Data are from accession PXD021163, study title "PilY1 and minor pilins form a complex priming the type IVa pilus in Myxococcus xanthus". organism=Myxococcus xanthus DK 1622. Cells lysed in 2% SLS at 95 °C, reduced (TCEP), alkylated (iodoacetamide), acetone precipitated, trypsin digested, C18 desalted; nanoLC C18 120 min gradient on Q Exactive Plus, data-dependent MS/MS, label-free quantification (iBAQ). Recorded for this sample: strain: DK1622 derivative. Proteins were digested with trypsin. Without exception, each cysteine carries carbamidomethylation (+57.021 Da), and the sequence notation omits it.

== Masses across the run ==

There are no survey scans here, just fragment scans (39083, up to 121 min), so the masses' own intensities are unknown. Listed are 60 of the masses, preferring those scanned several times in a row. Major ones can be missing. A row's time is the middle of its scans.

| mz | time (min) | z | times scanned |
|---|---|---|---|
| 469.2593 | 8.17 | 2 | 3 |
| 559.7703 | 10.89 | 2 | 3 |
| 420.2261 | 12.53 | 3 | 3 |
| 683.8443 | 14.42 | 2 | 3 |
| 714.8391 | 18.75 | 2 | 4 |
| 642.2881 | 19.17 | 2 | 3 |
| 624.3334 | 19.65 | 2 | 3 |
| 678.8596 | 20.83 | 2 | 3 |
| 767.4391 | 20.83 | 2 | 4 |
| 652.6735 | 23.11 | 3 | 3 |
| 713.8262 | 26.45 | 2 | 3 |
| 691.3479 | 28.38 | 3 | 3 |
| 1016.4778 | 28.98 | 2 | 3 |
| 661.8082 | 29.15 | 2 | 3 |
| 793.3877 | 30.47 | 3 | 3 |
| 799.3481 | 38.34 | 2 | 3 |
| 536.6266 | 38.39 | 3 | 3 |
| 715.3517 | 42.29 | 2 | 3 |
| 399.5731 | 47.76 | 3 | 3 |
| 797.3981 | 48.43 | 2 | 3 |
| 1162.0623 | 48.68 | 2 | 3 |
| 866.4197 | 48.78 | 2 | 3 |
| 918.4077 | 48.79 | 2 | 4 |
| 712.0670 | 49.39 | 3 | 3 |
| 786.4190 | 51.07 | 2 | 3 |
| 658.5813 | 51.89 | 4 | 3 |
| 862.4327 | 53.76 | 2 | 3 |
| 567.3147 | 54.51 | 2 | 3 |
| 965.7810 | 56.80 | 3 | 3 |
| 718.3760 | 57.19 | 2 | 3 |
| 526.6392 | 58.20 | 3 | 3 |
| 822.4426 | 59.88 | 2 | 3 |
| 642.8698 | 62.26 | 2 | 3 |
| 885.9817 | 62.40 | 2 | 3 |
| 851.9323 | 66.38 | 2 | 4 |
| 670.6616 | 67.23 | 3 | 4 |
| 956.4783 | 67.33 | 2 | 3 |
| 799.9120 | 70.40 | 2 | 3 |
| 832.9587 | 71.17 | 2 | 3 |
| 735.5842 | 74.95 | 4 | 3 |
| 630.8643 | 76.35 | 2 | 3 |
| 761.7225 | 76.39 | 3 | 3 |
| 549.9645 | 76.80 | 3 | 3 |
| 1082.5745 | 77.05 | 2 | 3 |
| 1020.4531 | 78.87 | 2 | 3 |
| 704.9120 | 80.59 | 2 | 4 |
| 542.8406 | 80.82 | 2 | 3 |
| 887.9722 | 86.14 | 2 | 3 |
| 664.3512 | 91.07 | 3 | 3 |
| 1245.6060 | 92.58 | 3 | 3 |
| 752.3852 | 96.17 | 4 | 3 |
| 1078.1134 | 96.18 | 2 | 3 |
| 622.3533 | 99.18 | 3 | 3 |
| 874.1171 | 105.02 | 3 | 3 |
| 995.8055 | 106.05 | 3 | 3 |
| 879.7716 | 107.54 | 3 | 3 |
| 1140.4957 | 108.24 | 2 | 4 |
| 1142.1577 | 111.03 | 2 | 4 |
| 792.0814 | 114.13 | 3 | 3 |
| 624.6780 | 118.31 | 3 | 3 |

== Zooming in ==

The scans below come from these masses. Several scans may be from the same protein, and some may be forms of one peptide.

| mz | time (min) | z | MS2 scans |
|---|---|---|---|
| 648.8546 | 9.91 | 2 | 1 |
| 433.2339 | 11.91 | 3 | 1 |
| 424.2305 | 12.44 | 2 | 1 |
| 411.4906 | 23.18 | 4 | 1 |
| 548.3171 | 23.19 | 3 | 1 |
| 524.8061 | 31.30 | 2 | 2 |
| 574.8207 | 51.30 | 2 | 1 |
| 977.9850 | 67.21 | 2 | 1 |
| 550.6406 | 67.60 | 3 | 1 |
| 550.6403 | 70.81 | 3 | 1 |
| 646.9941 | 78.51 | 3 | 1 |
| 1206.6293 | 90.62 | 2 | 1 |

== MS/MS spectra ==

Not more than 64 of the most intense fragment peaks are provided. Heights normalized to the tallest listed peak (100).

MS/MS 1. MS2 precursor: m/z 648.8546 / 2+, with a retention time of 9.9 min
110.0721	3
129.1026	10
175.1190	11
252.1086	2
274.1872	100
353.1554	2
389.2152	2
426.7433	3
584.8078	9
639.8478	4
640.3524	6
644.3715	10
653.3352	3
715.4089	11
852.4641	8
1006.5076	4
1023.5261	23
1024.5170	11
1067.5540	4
Annotated peaks: [(110.07, "imm H"), (175.12, "y_1"), (252.11, "internal NH"), (274.19, "y_2"), (353.16, "internal TNH"), (389.22, "y_3"), (426.74, "y_8++"), (584.81, "y_11++"), (639.85, "p-H2O++"), (644.37, "y_6"), (653.34, "b_6"), (715.41, "y_7"), (852.46, "y_8"), (1023.53, "b_10"), (1067.55, "y_10")]
Rank 1: KTTNHAGVVDVR
Probability: 0.99
Alternative assignments: -

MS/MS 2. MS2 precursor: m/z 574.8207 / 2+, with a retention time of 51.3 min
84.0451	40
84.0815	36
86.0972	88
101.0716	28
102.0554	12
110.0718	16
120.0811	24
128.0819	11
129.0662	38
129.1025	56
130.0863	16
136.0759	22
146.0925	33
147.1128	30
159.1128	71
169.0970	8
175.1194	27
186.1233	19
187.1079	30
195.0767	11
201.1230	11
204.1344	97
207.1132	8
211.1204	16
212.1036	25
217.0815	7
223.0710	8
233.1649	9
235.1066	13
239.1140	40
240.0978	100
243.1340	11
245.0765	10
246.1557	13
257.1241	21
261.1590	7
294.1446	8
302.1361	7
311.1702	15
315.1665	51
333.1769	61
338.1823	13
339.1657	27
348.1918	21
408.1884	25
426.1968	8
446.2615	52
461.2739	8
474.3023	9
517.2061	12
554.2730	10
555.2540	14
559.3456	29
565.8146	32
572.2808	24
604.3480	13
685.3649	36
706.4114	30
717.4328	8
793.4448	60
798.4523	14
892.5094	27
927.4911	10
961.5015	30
Annotated peaks: [(84.05, "imm E-H2O"), (84.08, "imm K-NH3"), (86.10, "imm L/I"), (101.07, "a_1"), (102.06, "imm E"), (120.08, "imm F"), (129.10, "y_1-H2O"), (130.09, "y_1-NH3"), (147.11, "y_1"), (186.12, "y_2-H2O"), (187.11, "y_2-NH3"), (204.13, "y_2"), (207.11, "internal SF-CO"), (233.16, "internal FI-CO"), (235.11, "internal SF"), (239.11, "b_2-H2O"), (240.10, "b_2-NH3"), (243.13, "internal IE"), (257.12, "b_2"), (261.16, "internal FI"), (315.17, "y_3-H2O"), (333.18, "y_3"), (338.18, "b_3-H2O"), (339.17, "b_3-NH3"), (348.19, "internal SFI"), (426.20, "b_4-NH3"), (446.26, "y_4"), (461.27, "internal SFII"), (559.35, "y_5"), (565.81, "p-H2O++"), (572.28, "b_5-H2O"), (685.36, "b_6-H2O"), (706.41, "y_6"), (793.44, "y_7"), (798.45, "b_7-H2O"), (892.51, "y_8"), (927.49, "b_8-H2O")]
Rank 1: QQVSFIIEGK
Probability: 0.99
Alternative assignments: -

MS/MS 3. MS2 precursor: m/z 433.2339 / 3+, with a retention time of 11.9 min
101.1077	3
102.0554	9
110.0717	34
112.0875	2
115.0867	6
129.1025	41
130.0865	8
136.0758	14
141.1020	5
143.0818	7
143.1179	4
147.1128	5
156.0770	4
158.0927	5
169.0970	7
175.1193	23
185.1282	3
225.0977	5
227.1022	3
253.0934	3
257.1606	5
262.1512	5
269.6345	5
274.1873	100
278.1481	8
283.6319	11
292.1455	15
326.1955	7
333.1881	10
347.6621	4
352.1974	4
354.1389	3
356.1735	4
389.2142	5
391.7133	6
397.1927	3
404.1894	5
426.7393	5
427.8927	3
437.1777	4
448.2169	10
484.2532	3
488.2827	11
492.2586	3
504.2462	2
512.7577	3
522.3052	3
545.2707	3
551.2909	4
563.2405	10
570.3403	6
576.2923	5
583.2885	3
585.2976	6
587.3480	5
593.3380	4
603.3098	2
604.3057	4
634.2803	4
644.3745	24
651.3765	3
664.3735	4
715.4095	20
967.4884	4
Relative to scan 1, the neutral mass is about 0.99 Da heavier. Recurring here: scan 1's y_1, y_2, y_3, y_6, y_7 and y_8++. Shifted by that mass, divided by the ion's charge: that scan's y_11++ to 585.30.
Annotated peaks: [(101.11, "a_1"), (110.07, "imm H"), (112.09, "imm R-NH3"), (158.09, "y_1-NH3"), (175.12, "y_1"), (225.10, "internal N[Deamidated]H-CO"), (253.09, "internal N[Deamidated]H"), (257.16, "y_2-NH3"), (274.19, "y_2"), (283.63, "b_5-NH3++"), (292.15, "b_5++"), (347.66, "b_7-NH3++"), (354.14, "internal TN[Deamidated]H"), (356.17, "b_7++"), (389.21, "y_3"), (397.19, "b_8-NH3++"), (426.74, "y_8++"), (484.25, "y_9++"), (488.28, "y_4"), (504.25, "b_10-NH3++"), (512.76, "b_10++"), (576.29, "y_11-H2O++"), (583.29, "b_5"), (585.30, "y_11++"), (587.35, "y_5"), (644.37, "y_6"), (715.41, "y_7"), (967.49, "y_9")]
Rank 1: KTTN[Deamidated]HAGVVDVR
Probability: 0.99
Alternative assignments: -

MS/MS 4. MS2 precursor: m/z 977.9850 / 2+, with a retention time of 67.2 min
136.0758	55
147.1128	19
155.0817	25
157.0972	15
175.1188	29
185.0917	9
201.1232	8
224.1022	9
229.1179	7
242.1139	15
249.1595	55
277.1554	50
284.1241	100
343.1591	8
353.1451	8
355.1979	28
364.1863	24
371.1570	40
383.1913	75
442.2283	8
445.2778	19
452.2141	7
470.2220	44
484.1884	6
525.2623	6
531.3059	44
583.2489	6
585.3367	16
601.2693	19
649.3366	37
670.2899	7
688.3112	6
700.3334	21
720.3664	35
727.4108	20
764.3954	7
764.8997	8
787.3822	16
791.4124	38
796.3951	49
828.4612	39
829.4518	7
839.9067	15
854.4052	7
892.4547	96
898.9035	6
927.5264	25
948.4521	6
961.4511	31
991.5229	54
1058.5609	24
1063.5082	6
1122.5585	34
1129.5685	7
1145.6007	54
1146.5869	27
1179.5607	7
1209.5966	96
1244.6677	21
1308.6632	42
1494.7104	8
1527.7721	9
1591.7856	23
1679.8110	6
Annotated peaks: [(136.08, "imm Y"), (147.11, "y_1"), (155.08, "internal PG"), (157.10, "internal SP-CO"), (185.09, "internal SP"), (201.12, "internal LS"), (224.10, "internal SPG-H2O"), (229.12, "internal EV"), (242.11, "internal SPG"), (249.16, "a_2"), (277.16, "b_2"), (284.12, "internal PGE"), (355.20, "internal LSPG"), (364.19, "b_3"), (371.16, "internal SPGE"), (383.19, "internal PGEV"), (445.28, "y_5"), (470.22, "internal PGEVS"), (585.34, "y_7-CH4SO"), (649.34, "y_7"), (720.37, "y_8"), (727.41, "y_9-CH4SO"), (764.40, "y_17-CH4SO++"), (764.90, "y_17-CH4SO++ iso1"), (787.38, "y_17-H2O++"), (791.41, "y_9"), (796.40, "y_17++"), (828.46, "y_10-CH4SO"), (839.91, "y_18++"), (892.45, "y_10"), (927.53, "y_11-CH4SO"), (991.52, "y_11"), (1058.56, "y_12-CH4SO"), (1063.51, "b_10"), (1122.56, "y_12"), (1145.60, "y_13-CH4SO"), (1209.60, "y_13"), (1244.67, "y_14-CH4SO"), (1308.66, "y_14"), (1494.71, "y_16"), (1527.77, "y_17-CH4SO"), (1591.79, "y_17")]
Rank 1: YLSPGEVSMVTAAGM[Oxidation]GAGIK
Probability: 0.99
Alternative assignments: -

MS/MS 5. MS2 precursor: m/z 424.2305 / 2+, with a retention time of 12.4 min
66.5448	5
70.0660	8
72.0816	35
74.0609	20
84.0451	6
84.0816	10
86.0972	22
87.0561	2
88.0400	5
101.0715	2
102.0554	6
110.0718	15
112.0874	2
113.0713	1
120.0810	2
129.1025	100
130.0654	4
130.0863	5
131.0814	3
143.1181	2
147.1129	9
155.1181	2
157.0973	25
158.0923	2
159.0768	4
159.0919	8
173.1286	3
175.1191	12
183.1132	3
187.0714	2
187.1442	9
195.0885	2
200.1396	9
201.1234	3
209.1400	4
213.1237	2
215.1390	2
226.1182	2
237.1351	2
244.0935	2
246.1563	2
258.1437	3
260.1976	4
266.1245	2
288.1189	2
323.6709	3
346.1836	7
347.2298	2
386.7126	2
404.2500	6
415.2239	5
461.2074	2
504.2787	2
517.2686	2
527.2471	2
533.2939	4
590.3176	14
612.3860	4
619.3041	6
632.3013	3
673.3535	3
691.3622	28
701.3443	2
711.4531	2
Annotated peaks: [(72.08, "imm V"), (74.06, "imm T"), (84.05, "imm E-H2O"), (84.08, "imm K-NH3"), (86.10, "imm L/I"), (102.06, "imm E"), (129.10, "a_2"), (130.09, "y_1-NH3"), (131.08, "internal TG-CO"), (147.11, "y_1"), (157.10, "b_2"), (159.08, "internal TG"), (173.13, "internal VT-CO"), (183.11, "internal VT-H2O"), (187.07, "internal GE"), (201.12, "internal VT"), (244.09, "internal GEG"), (258.14, "b_3"), (260.20, "y_2"), (288.12, "internal TGE"), (346.18, "y_7++"), (347.23, "y_3"), (386.71, "y_8-H2O++"), (404.25, "y_4"), (415.22, "p-H2O++"), (533.29, "y_5"), (590.32, "y_6"), (673.35, "y_7-H2O"), (691.36, "y_7"), (701.34, "b_8")]
Rank 1: GVTGEGSLK
Probability: 0.99
Alternative assignments: -

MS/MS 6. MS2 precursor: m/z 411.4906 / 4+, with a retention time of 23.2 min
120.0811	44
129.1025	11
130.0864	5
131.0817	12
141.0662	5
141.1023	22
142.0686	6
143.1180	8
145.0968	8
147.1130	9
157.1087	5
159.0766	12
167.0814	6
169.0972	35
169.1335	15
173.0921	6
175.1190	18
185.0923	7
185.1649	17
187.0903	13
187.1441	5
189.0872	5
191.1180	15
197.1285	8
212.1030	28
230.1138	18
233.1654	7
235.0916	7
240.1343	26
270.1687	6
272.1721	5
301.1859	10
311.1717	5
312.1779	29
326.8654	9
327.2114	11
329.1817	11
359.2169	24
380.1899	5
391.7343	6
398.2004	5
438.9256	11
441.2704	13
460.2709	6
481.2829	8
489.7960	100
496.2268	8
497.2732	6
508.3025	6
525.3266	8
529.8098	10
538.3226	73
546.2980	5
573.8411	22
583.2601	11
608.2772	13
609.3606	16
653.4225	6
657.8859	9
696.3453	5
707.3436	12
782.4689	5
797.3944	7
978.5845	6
Annotated peaks: [(131.08, "a_2"), (141.07, "b_2-H2O"), (141.10, "internal PA-CO"), (157.11, "y_1-H2O"), (159.08, "b_2"), (169.10, "internal PA"), (169.13, "internal VP-CO"), (175.12, "y_1"), (197.13, "internal VP"), (212.10, "b_3-H2O"), (230.11, "b_3"), (240.13, "internal PAA"), (272.17, "y_2"), (301.19, "a_4"), (311.17, "b_4-H2O"), (326.87, "y_8+++"), (327.21, "y_5++"), (329.18, "b_4"), (359.22, "y_9+++"), (391.73, "y_6++"), (438.93, "y_12+++"), (441.27, "y_7++"), (481.28, "y_8-NH3++"), (489.80, "y_8++"), (497.27, "b_6"), (508.30, "y_4-NH3"), (525.33, "y_4"), (529.81, "y_9-NH3++"), (538.32, "y_9++"), (573.84, "y_10++"), (609.36, "y_11++"), (653.42, "y_5"), (657.89, "y_12++"), (782.47, "y_6"), (978.58, "y_8")]
Rank 1: ASAVPAAPPVEKPRPR
Probability: 0.99
Alternative assignments: -

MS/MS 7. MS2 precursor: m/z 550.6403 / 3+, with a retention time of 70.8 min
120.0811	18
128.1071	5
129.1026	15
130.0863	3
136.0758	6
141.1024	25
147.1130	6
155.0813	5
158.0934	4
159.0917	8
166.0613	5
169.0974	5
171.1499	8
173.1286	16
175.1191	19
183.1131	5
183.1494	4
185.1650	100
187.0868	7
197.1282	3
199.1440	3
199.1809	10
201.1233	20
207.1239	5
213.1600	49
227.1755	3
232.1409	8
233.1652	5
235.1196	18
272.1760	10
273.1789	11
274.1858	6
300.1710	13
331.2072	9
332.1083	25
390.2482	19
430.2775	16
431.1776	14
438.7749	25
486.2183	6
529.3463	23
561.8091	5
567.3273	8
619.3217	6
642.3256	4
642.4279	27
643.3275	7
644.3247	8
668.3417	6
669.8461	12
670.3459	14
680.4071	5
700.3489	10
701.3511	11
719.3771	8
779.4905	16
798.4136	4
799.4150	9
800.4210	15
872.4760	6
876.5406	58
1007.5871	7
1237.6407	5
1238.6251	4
Annotated peaks: [(158.09, "y_1-NH3"), (171.15, "internal VV-CO"), (173.13, "internal VT-CO"), (175.12, "y_1"), (183.11, "internal VT-H2O"), (185.17, "a_2"), (199.14, "internal VV"), (201.12, "internal VT"), (207.12, "internal PH-CO"), (213.16, "b_2"), (232.14, "y_2"), (235.12, "internal PH"), (331.21, "y_3"), (332.11, "internal TN[Deamidated]D"), (390.25, "y_7++"), (430.28, "y_4"), (431.18, "internal VTN[Deamidated]D"), (438.77, "y_8++"), (529.35, "y_5"), (561.81, "y_10++"), (619.32, "y_11++"), (642.43, "y_6"), (643.33, "b_6"), (669.85, "y_12++"), (670.35, "y_12++ iso1"), (719.38, "y_13++"), (779.49, "y_7"), (876.54, "y_8"), (1007.59, "y_9"), (1237.64, "y_11")]
Rank 1: LVVTN[Deamidated]DMPHLVVVGR
Probability: 0.99
Alternative assignments: -

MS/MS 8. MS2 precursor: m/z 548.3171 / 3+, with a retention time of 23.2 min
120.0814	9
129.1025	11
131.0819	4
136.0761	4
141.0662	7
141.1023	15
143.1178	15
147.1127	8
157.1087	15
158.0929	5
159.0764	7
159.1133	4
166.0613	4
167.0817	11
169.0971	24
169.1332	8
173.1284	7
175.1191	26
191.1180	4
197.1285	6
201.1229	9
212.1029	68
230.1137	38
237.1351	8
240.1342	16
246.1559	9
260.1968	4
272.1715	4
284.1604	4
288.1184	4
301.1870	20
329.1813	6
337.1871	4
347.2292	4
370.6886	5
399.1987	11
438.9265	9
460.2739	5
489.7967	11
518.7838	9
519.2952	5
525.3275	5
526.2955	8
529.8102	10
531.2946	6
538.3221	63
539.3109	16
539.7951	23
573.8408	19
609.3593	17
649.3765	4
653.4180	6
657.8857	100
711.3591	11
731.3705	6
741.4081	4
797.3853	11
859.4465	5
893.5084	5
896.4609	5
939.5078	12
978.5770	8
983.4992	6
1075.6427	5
The same neutral mass as scan 6, at another charge and at about the same time. Shared peaks include scan 6's y_4, y_5, y_8, y_8++, y_9++, y_10++, y_11++ and y_12++.
Annotated peaks: [(131.08, "a_2"), (141.07, "b_2-H2O"), (141.10, "internal PA-CO"), (157.11, "y_1-H2O"), (158.09, "y_1-NH3"), (159.08, "b_2"), (169.10, "internal PA"), (169.13, "internal VP-CO"), (175.12, "y_1"), (197.13, "internal VP"), (212.10, "b_3-H2O"), (230.11, "b_3"), (240.13, "internal PAA"), (272.17, "y_2"), (301.19, "a_4"), (329.18, "b_4"), (337.19, "internal PAAP"), (489.80, "y_8++"), (525.33, "y_4"), (529.81, "y_9-NH3++"), (538.32, "y_9++"), (573.84, "y_10++"), (609.36, "y_11++"), (649.38, "y_12-NH3++"), (653.42, "y_5"), (657.89, "y_12++"), (978.58, "y_8"), (1075.64, "y_9")]
Rank 1: ASAVPAAPPVEKPRPR
Probability: 0.99
Alternative assignments: -

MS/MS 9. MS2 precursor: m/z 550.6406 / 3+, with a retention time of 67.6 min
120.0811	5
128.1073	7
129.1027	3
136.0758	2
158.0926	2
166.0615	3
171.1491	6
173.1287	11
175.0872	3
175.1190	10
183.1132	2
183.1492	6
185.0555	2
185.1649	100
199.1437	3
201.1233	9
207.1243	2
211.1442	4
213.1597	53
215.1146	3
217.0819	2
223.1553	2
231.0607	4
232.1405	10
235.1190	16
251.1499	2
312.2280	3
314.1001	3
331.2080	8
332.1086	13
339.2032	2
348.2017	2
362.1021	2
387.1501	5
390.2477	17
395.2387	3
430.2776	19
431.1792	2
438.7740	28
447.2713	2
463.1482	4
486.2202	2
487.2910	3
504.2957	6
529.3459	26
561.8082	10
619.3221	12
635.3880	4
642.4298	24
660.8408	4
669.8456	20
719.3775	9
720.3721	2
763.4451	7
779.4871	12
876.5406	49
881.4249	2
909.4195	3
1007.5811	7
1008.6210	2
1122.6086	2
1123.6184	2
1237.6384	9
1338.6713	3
The same precursor as scan 7, but 3 min earlier. Recurring here: scan 7's y_8, y_8++, y_9, y_10++, y_11, y_11++, y_12++ and y_13++.
Annotated peaks: [(158.09, "y_1-NH3"), (171.15, "internal VV-CO"), (173.13, "internal VT-CO"), (175.12, "y_1"), (183.11, "internal VT-H2O"), (185.16, "a_2"), (199.14, "internal VV"), (201.12, "internal VT"), (207.12, "internal PH-CO"), (213.16, "b_2"), (215.11, "y_2-NH3"), (217.08, "internal TN[Deamidated]"), (223.16, "internal HL-CO"), (231.06, "internal N[Deamidated]D"), (232.14, "y_2"), (235.12, "internal PH"), (251.15, "internal HL"), (312.23, "b_3"), (314.10, "internal TN[Deamidated]D-H2O"), (331.21, "y_3"), (332.11, "internal TN[Deamidated]D"), (348.20, "internal PHL"), (362.10, "internal N[Deamidated]DM"), (390.25, "y_7++"), (430.28, "y_4"), (431.18, "internal VTN[Deamidated]D"), (438.77, "y_8++"), (447.27, "internal PHLV"), (463.15, "internal TN[Deamidated]DM"), (504.30, "y_9++"), (529.35, "y_5"), (561.81, "y_10++"), (619.32, "y_11++"), (642.43, "y_6"), (660.84, "y_12-H2O++"), (669.85, "y_12++"), (719.38, "y_13++"), (779.49, "y_7"), (876.54, "y_8"), (1007.58, "y_9"), (1122.61, "y_10"), (1123.62, "y_10 iso1"), (1237.64, "y_11"), (1338.67, "y_12")]
Rank 1: LVVTN[Deamidated]DMPHLVVVGR
Probability: 0.99
Alternative assignments: -

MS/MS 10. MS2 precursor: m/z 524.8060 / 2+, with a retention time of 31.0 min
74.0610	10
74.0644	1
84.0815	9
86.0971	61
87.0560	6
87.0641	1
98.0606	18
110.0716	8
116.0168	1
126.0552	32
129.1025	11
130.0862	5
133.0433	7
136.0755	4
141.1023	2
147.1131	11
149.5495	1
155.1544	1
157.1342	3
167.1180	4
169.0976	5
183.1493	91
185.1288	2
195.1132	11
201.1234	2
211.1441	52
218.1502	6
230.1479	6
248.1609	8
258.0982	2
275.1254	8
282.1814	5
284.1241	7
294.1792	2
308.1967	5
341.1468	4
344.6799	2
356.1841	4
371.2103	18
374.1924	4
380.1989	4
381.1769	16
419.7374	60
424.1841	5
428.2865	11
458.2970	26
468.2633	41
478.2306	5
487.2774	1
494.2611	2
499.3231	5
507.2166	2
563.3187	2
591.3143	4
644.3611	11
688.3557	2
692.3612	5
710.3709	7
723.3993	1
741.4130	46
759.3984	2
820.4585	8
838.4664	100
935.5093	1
Annotated peaks: [(74.06, "imm T"), (84.08, "imm K-NH3"), (86.10, "imm L/I"), (129.10, "y_1-H2O"), (130.09, "y_1-NH3"), (147.11, "y_1"), (167.12, "internal PP-CO"), (183.15, "a_2"), (195.11, "internal PP"), (211.14, "b_2"), (230.15, "y_2-H2O"), (248.16, "y_2"), (284.12, "internal PGE"), (308.20, "b_3"), (371.21, "y_7++"), (381.18, "internal PPGE"), (419.74, "y_8++"), (458.30, "y_4"), (468.26, "y_9++"), (478.23, "internal PPPGE"), (494.26, "internal PGEPL"), (563.32, "a_6"), (591.31, "b_6"), (644.36, "y_6"), (723.40, "y_7-H2O"), (741.41, "y_7"), (820.46, "y_8-H2O"), (838.47, "y_8")]
Rank 1: LPPPGEPLTK
Probability: 0.99
Alternative assignments: -
Likely interfering peptide: HHVISNASCTTNCLAPIAK/4 at m/z 524.26, with y_2 218.15, b_2 275.13, b_3 374.19, y_4 428.29, b_4 487.28, y_5 499.32, b_6 688.36

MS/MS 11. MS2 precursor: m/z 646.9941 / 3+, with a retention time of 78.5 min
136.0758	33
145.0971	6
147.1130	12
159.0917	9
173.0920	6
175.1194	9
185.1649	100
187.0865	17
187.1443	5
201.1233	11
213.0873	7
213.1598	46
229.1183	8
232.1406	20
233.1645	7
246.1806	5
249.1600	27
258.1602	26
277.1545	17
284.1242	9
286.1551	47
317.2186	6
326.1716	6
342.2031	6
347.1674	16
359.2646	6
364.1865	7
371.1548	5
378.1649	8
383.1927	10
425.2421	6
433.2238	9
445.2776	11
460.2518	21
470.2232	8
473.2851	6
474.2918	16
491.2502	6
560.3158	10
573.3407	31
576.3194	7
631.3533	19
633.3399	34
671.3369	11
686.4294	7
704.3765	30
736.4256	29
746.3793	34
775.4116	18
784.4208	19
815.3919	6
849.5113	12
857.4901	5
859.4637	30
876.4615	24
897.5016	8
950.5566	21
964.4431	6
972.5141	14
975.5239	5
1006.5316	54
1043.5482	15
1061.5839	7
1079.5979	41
Relative to scan 4, the neutral mass is about 15.99 Da lighter. Recurring here: that scan's b_2, b_3, y_1 and y_5. Moved by the same mass: scan 4's y_7 to 633.34, y_8 to 704.38, y_9 to 775.41, y_10 to 876.46, y_11 to 975.52.
Annotated peaks: [(136.08, "imm Y"), (147.11, "y_1"), (249.16, "a_2"), (277.15, "b_2"), (284.12, "internal PGE"), (317.22, "y_3"), (364.19, "b_3"), (371.15, "internal SPGE"), (383.19, "internal PGEV"), (445.28, "y_5"), (470.22, "internal PGEVS"), (576.32, "y_6"), (633.34, "y_7"), (704.38, "y_8"), (746.38, "b_7"), (775.41, "y_9"), (815.39, "b_8-H2O"), (876.46, "y_10"), (964.44, "b_9"), (975.52, "y_11")]
Rank 1: YLSPGEVSMVTAAGMGAGIK
Probability: 0.99
Alternative assignments: -
Likely interfering peptide: LVETLYVDLVK/2 at m/z 646.38, with b_2 213.16, y_2 246.18, b_3 342.20, y_3 359.26, y_4 474.29, y_6 736.43, y_7 849.51, y_8 950.56, y_9 1079.60

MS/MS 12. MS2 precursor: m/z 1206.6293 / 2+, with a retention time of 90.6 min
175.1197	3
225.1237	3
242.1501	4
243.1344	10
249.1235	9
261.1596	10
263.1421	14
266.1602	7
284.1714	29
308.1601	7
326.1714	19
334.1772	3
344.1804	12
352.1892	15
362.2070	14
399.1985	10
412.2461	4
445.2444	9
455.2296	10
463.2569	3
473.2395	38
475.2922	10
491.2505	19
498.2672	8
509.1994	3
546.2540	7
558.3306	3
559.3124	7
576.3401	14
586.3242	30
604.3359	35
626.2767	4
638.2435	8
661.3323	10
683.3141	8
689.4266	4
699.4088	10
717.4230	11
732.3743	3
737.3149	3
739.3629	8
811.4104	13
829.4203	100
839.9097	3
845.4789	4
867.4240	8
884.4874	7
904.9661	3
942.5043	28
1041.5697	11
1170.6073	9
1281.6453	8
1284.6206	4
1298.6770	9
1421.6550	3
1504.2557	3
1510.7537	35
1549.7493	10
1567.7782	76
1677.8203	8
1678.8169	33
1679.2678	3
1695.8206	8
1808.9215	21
Annotated peaks: [(225.12, "b_2-H2O"), (242.15, "internal LQ"), (243.13, "b_2"), (249.12, "internal TF"), (261.16, "internal FL"), (266.16, "y_2-H2O"), (284.17, "y_2"), (326.17, "b_3-H2O"), (334.18, "internal AYV"), (344.18, "b_3"), (362.21, "internal LTF"), (399.20, "y_3"), (445.24, "internal LPAY"), (463.26, "a_4"), (473.24, "b_4-H2O"), (475.29, "internal LTFL"), (491.25, "b_4"), (498.27, "y_4"), (546.25, "internal PAYVD"), (576.34, "a_5"), (586.32, "b_5-H2O"), (604.34, "b_5"), (661.33, "y_5"), (683.31, "internal PAYVDH"), (689.43, "a_6"), (699.41, "b_6-H2O"), (717.42, "b_6"), (732.37, "y_6"), (811.41, "y_7-H2O"), (829.42, "y_7"), (839.91, "y_15-NH3++"), (845.48, "b_7"), (884.49, "b_8-H2O"), (904.97, "y_16++"), (942.50, "y_8"), (1041.57, "y_9"), (1170.61, "y_10"), (1281.65, "y_11-NH3"), (1298.68, "y_11"), (1510.75, "y_13"), (1549.75, "y_14-H2O"), (1567.78, "y_14"), (1677.82, "y_15-H2O"), (1678.82, "y_15-NH3"), (1695.82, "y_15"), (1808.92, "y_16")]
Rank 1: ELTFLLQGPDQEVLPAYVDHK
Probability: 0.99
Alternative assignments: -

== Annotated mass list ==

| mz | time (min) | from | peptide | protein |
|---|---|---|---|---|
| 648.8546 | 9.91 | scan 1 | KTTNHAGVVDVR | Uncharacterized protein (Q1D4N7) |
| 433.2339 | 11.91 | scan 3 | KTTN[Deamidated]HAGVVDVR | Uncharacterized protein (Q1D4N7) |
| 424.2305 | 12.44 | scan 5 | GVTGEGSLK | Uncharacterized protein (Q1D4N7) |
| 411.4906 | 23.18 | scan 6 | ASAVPAAPPVEKPRPR | Uncharacterized protein (Q1D4N7) |
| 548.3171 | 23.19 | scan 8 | ASAVPAAPPVEKPRPR | Uncharacterized protein (Q1D4N7) |
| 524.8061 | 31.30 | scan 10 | LPPPGEPLTK | Uncharacterized protein (Q1D4N7) |
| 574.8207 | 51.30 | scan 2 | QQVSFIIEGK | Uncharacterized protein (Q1D4N7) |
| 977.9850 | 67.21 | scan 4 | YLSPGEVSMVTAAGM[Oxidation]GAGIK | Uncharacterized protein (Q1D4N7) |
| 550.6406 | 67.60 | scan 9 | LVVTN[Deamidated]DMPHLVVVGR | Uncharacterized protein (Q1D4N7) |
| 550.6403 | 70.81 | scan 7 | LVVTN[Deamidated]DMPHLVVVGR | Uncharacterized protein (Q1D4N7) |
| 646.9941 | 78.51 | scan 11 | YLSPGEVSMVTAAGMGAGIK | Uncharacterized protein (Q1D4N7) |
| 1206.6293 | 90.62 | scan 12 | ELTFLLQGPDQEVLPAYVDHK | Uncharacterized protein (Q1D4N7) |

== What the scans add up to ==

- Scans 1, 2, 3, 4, 5, 6, 7, 8, 9, 10, 11 and 12: 8 peptides of Uncharacterized protein (MXAN_4211, Q1D4N7). These scans cover residues 118-133, 137-146, 160-168, 171-185, 189-209, 218-229, 254-273 and 300-309 of its 459 residues.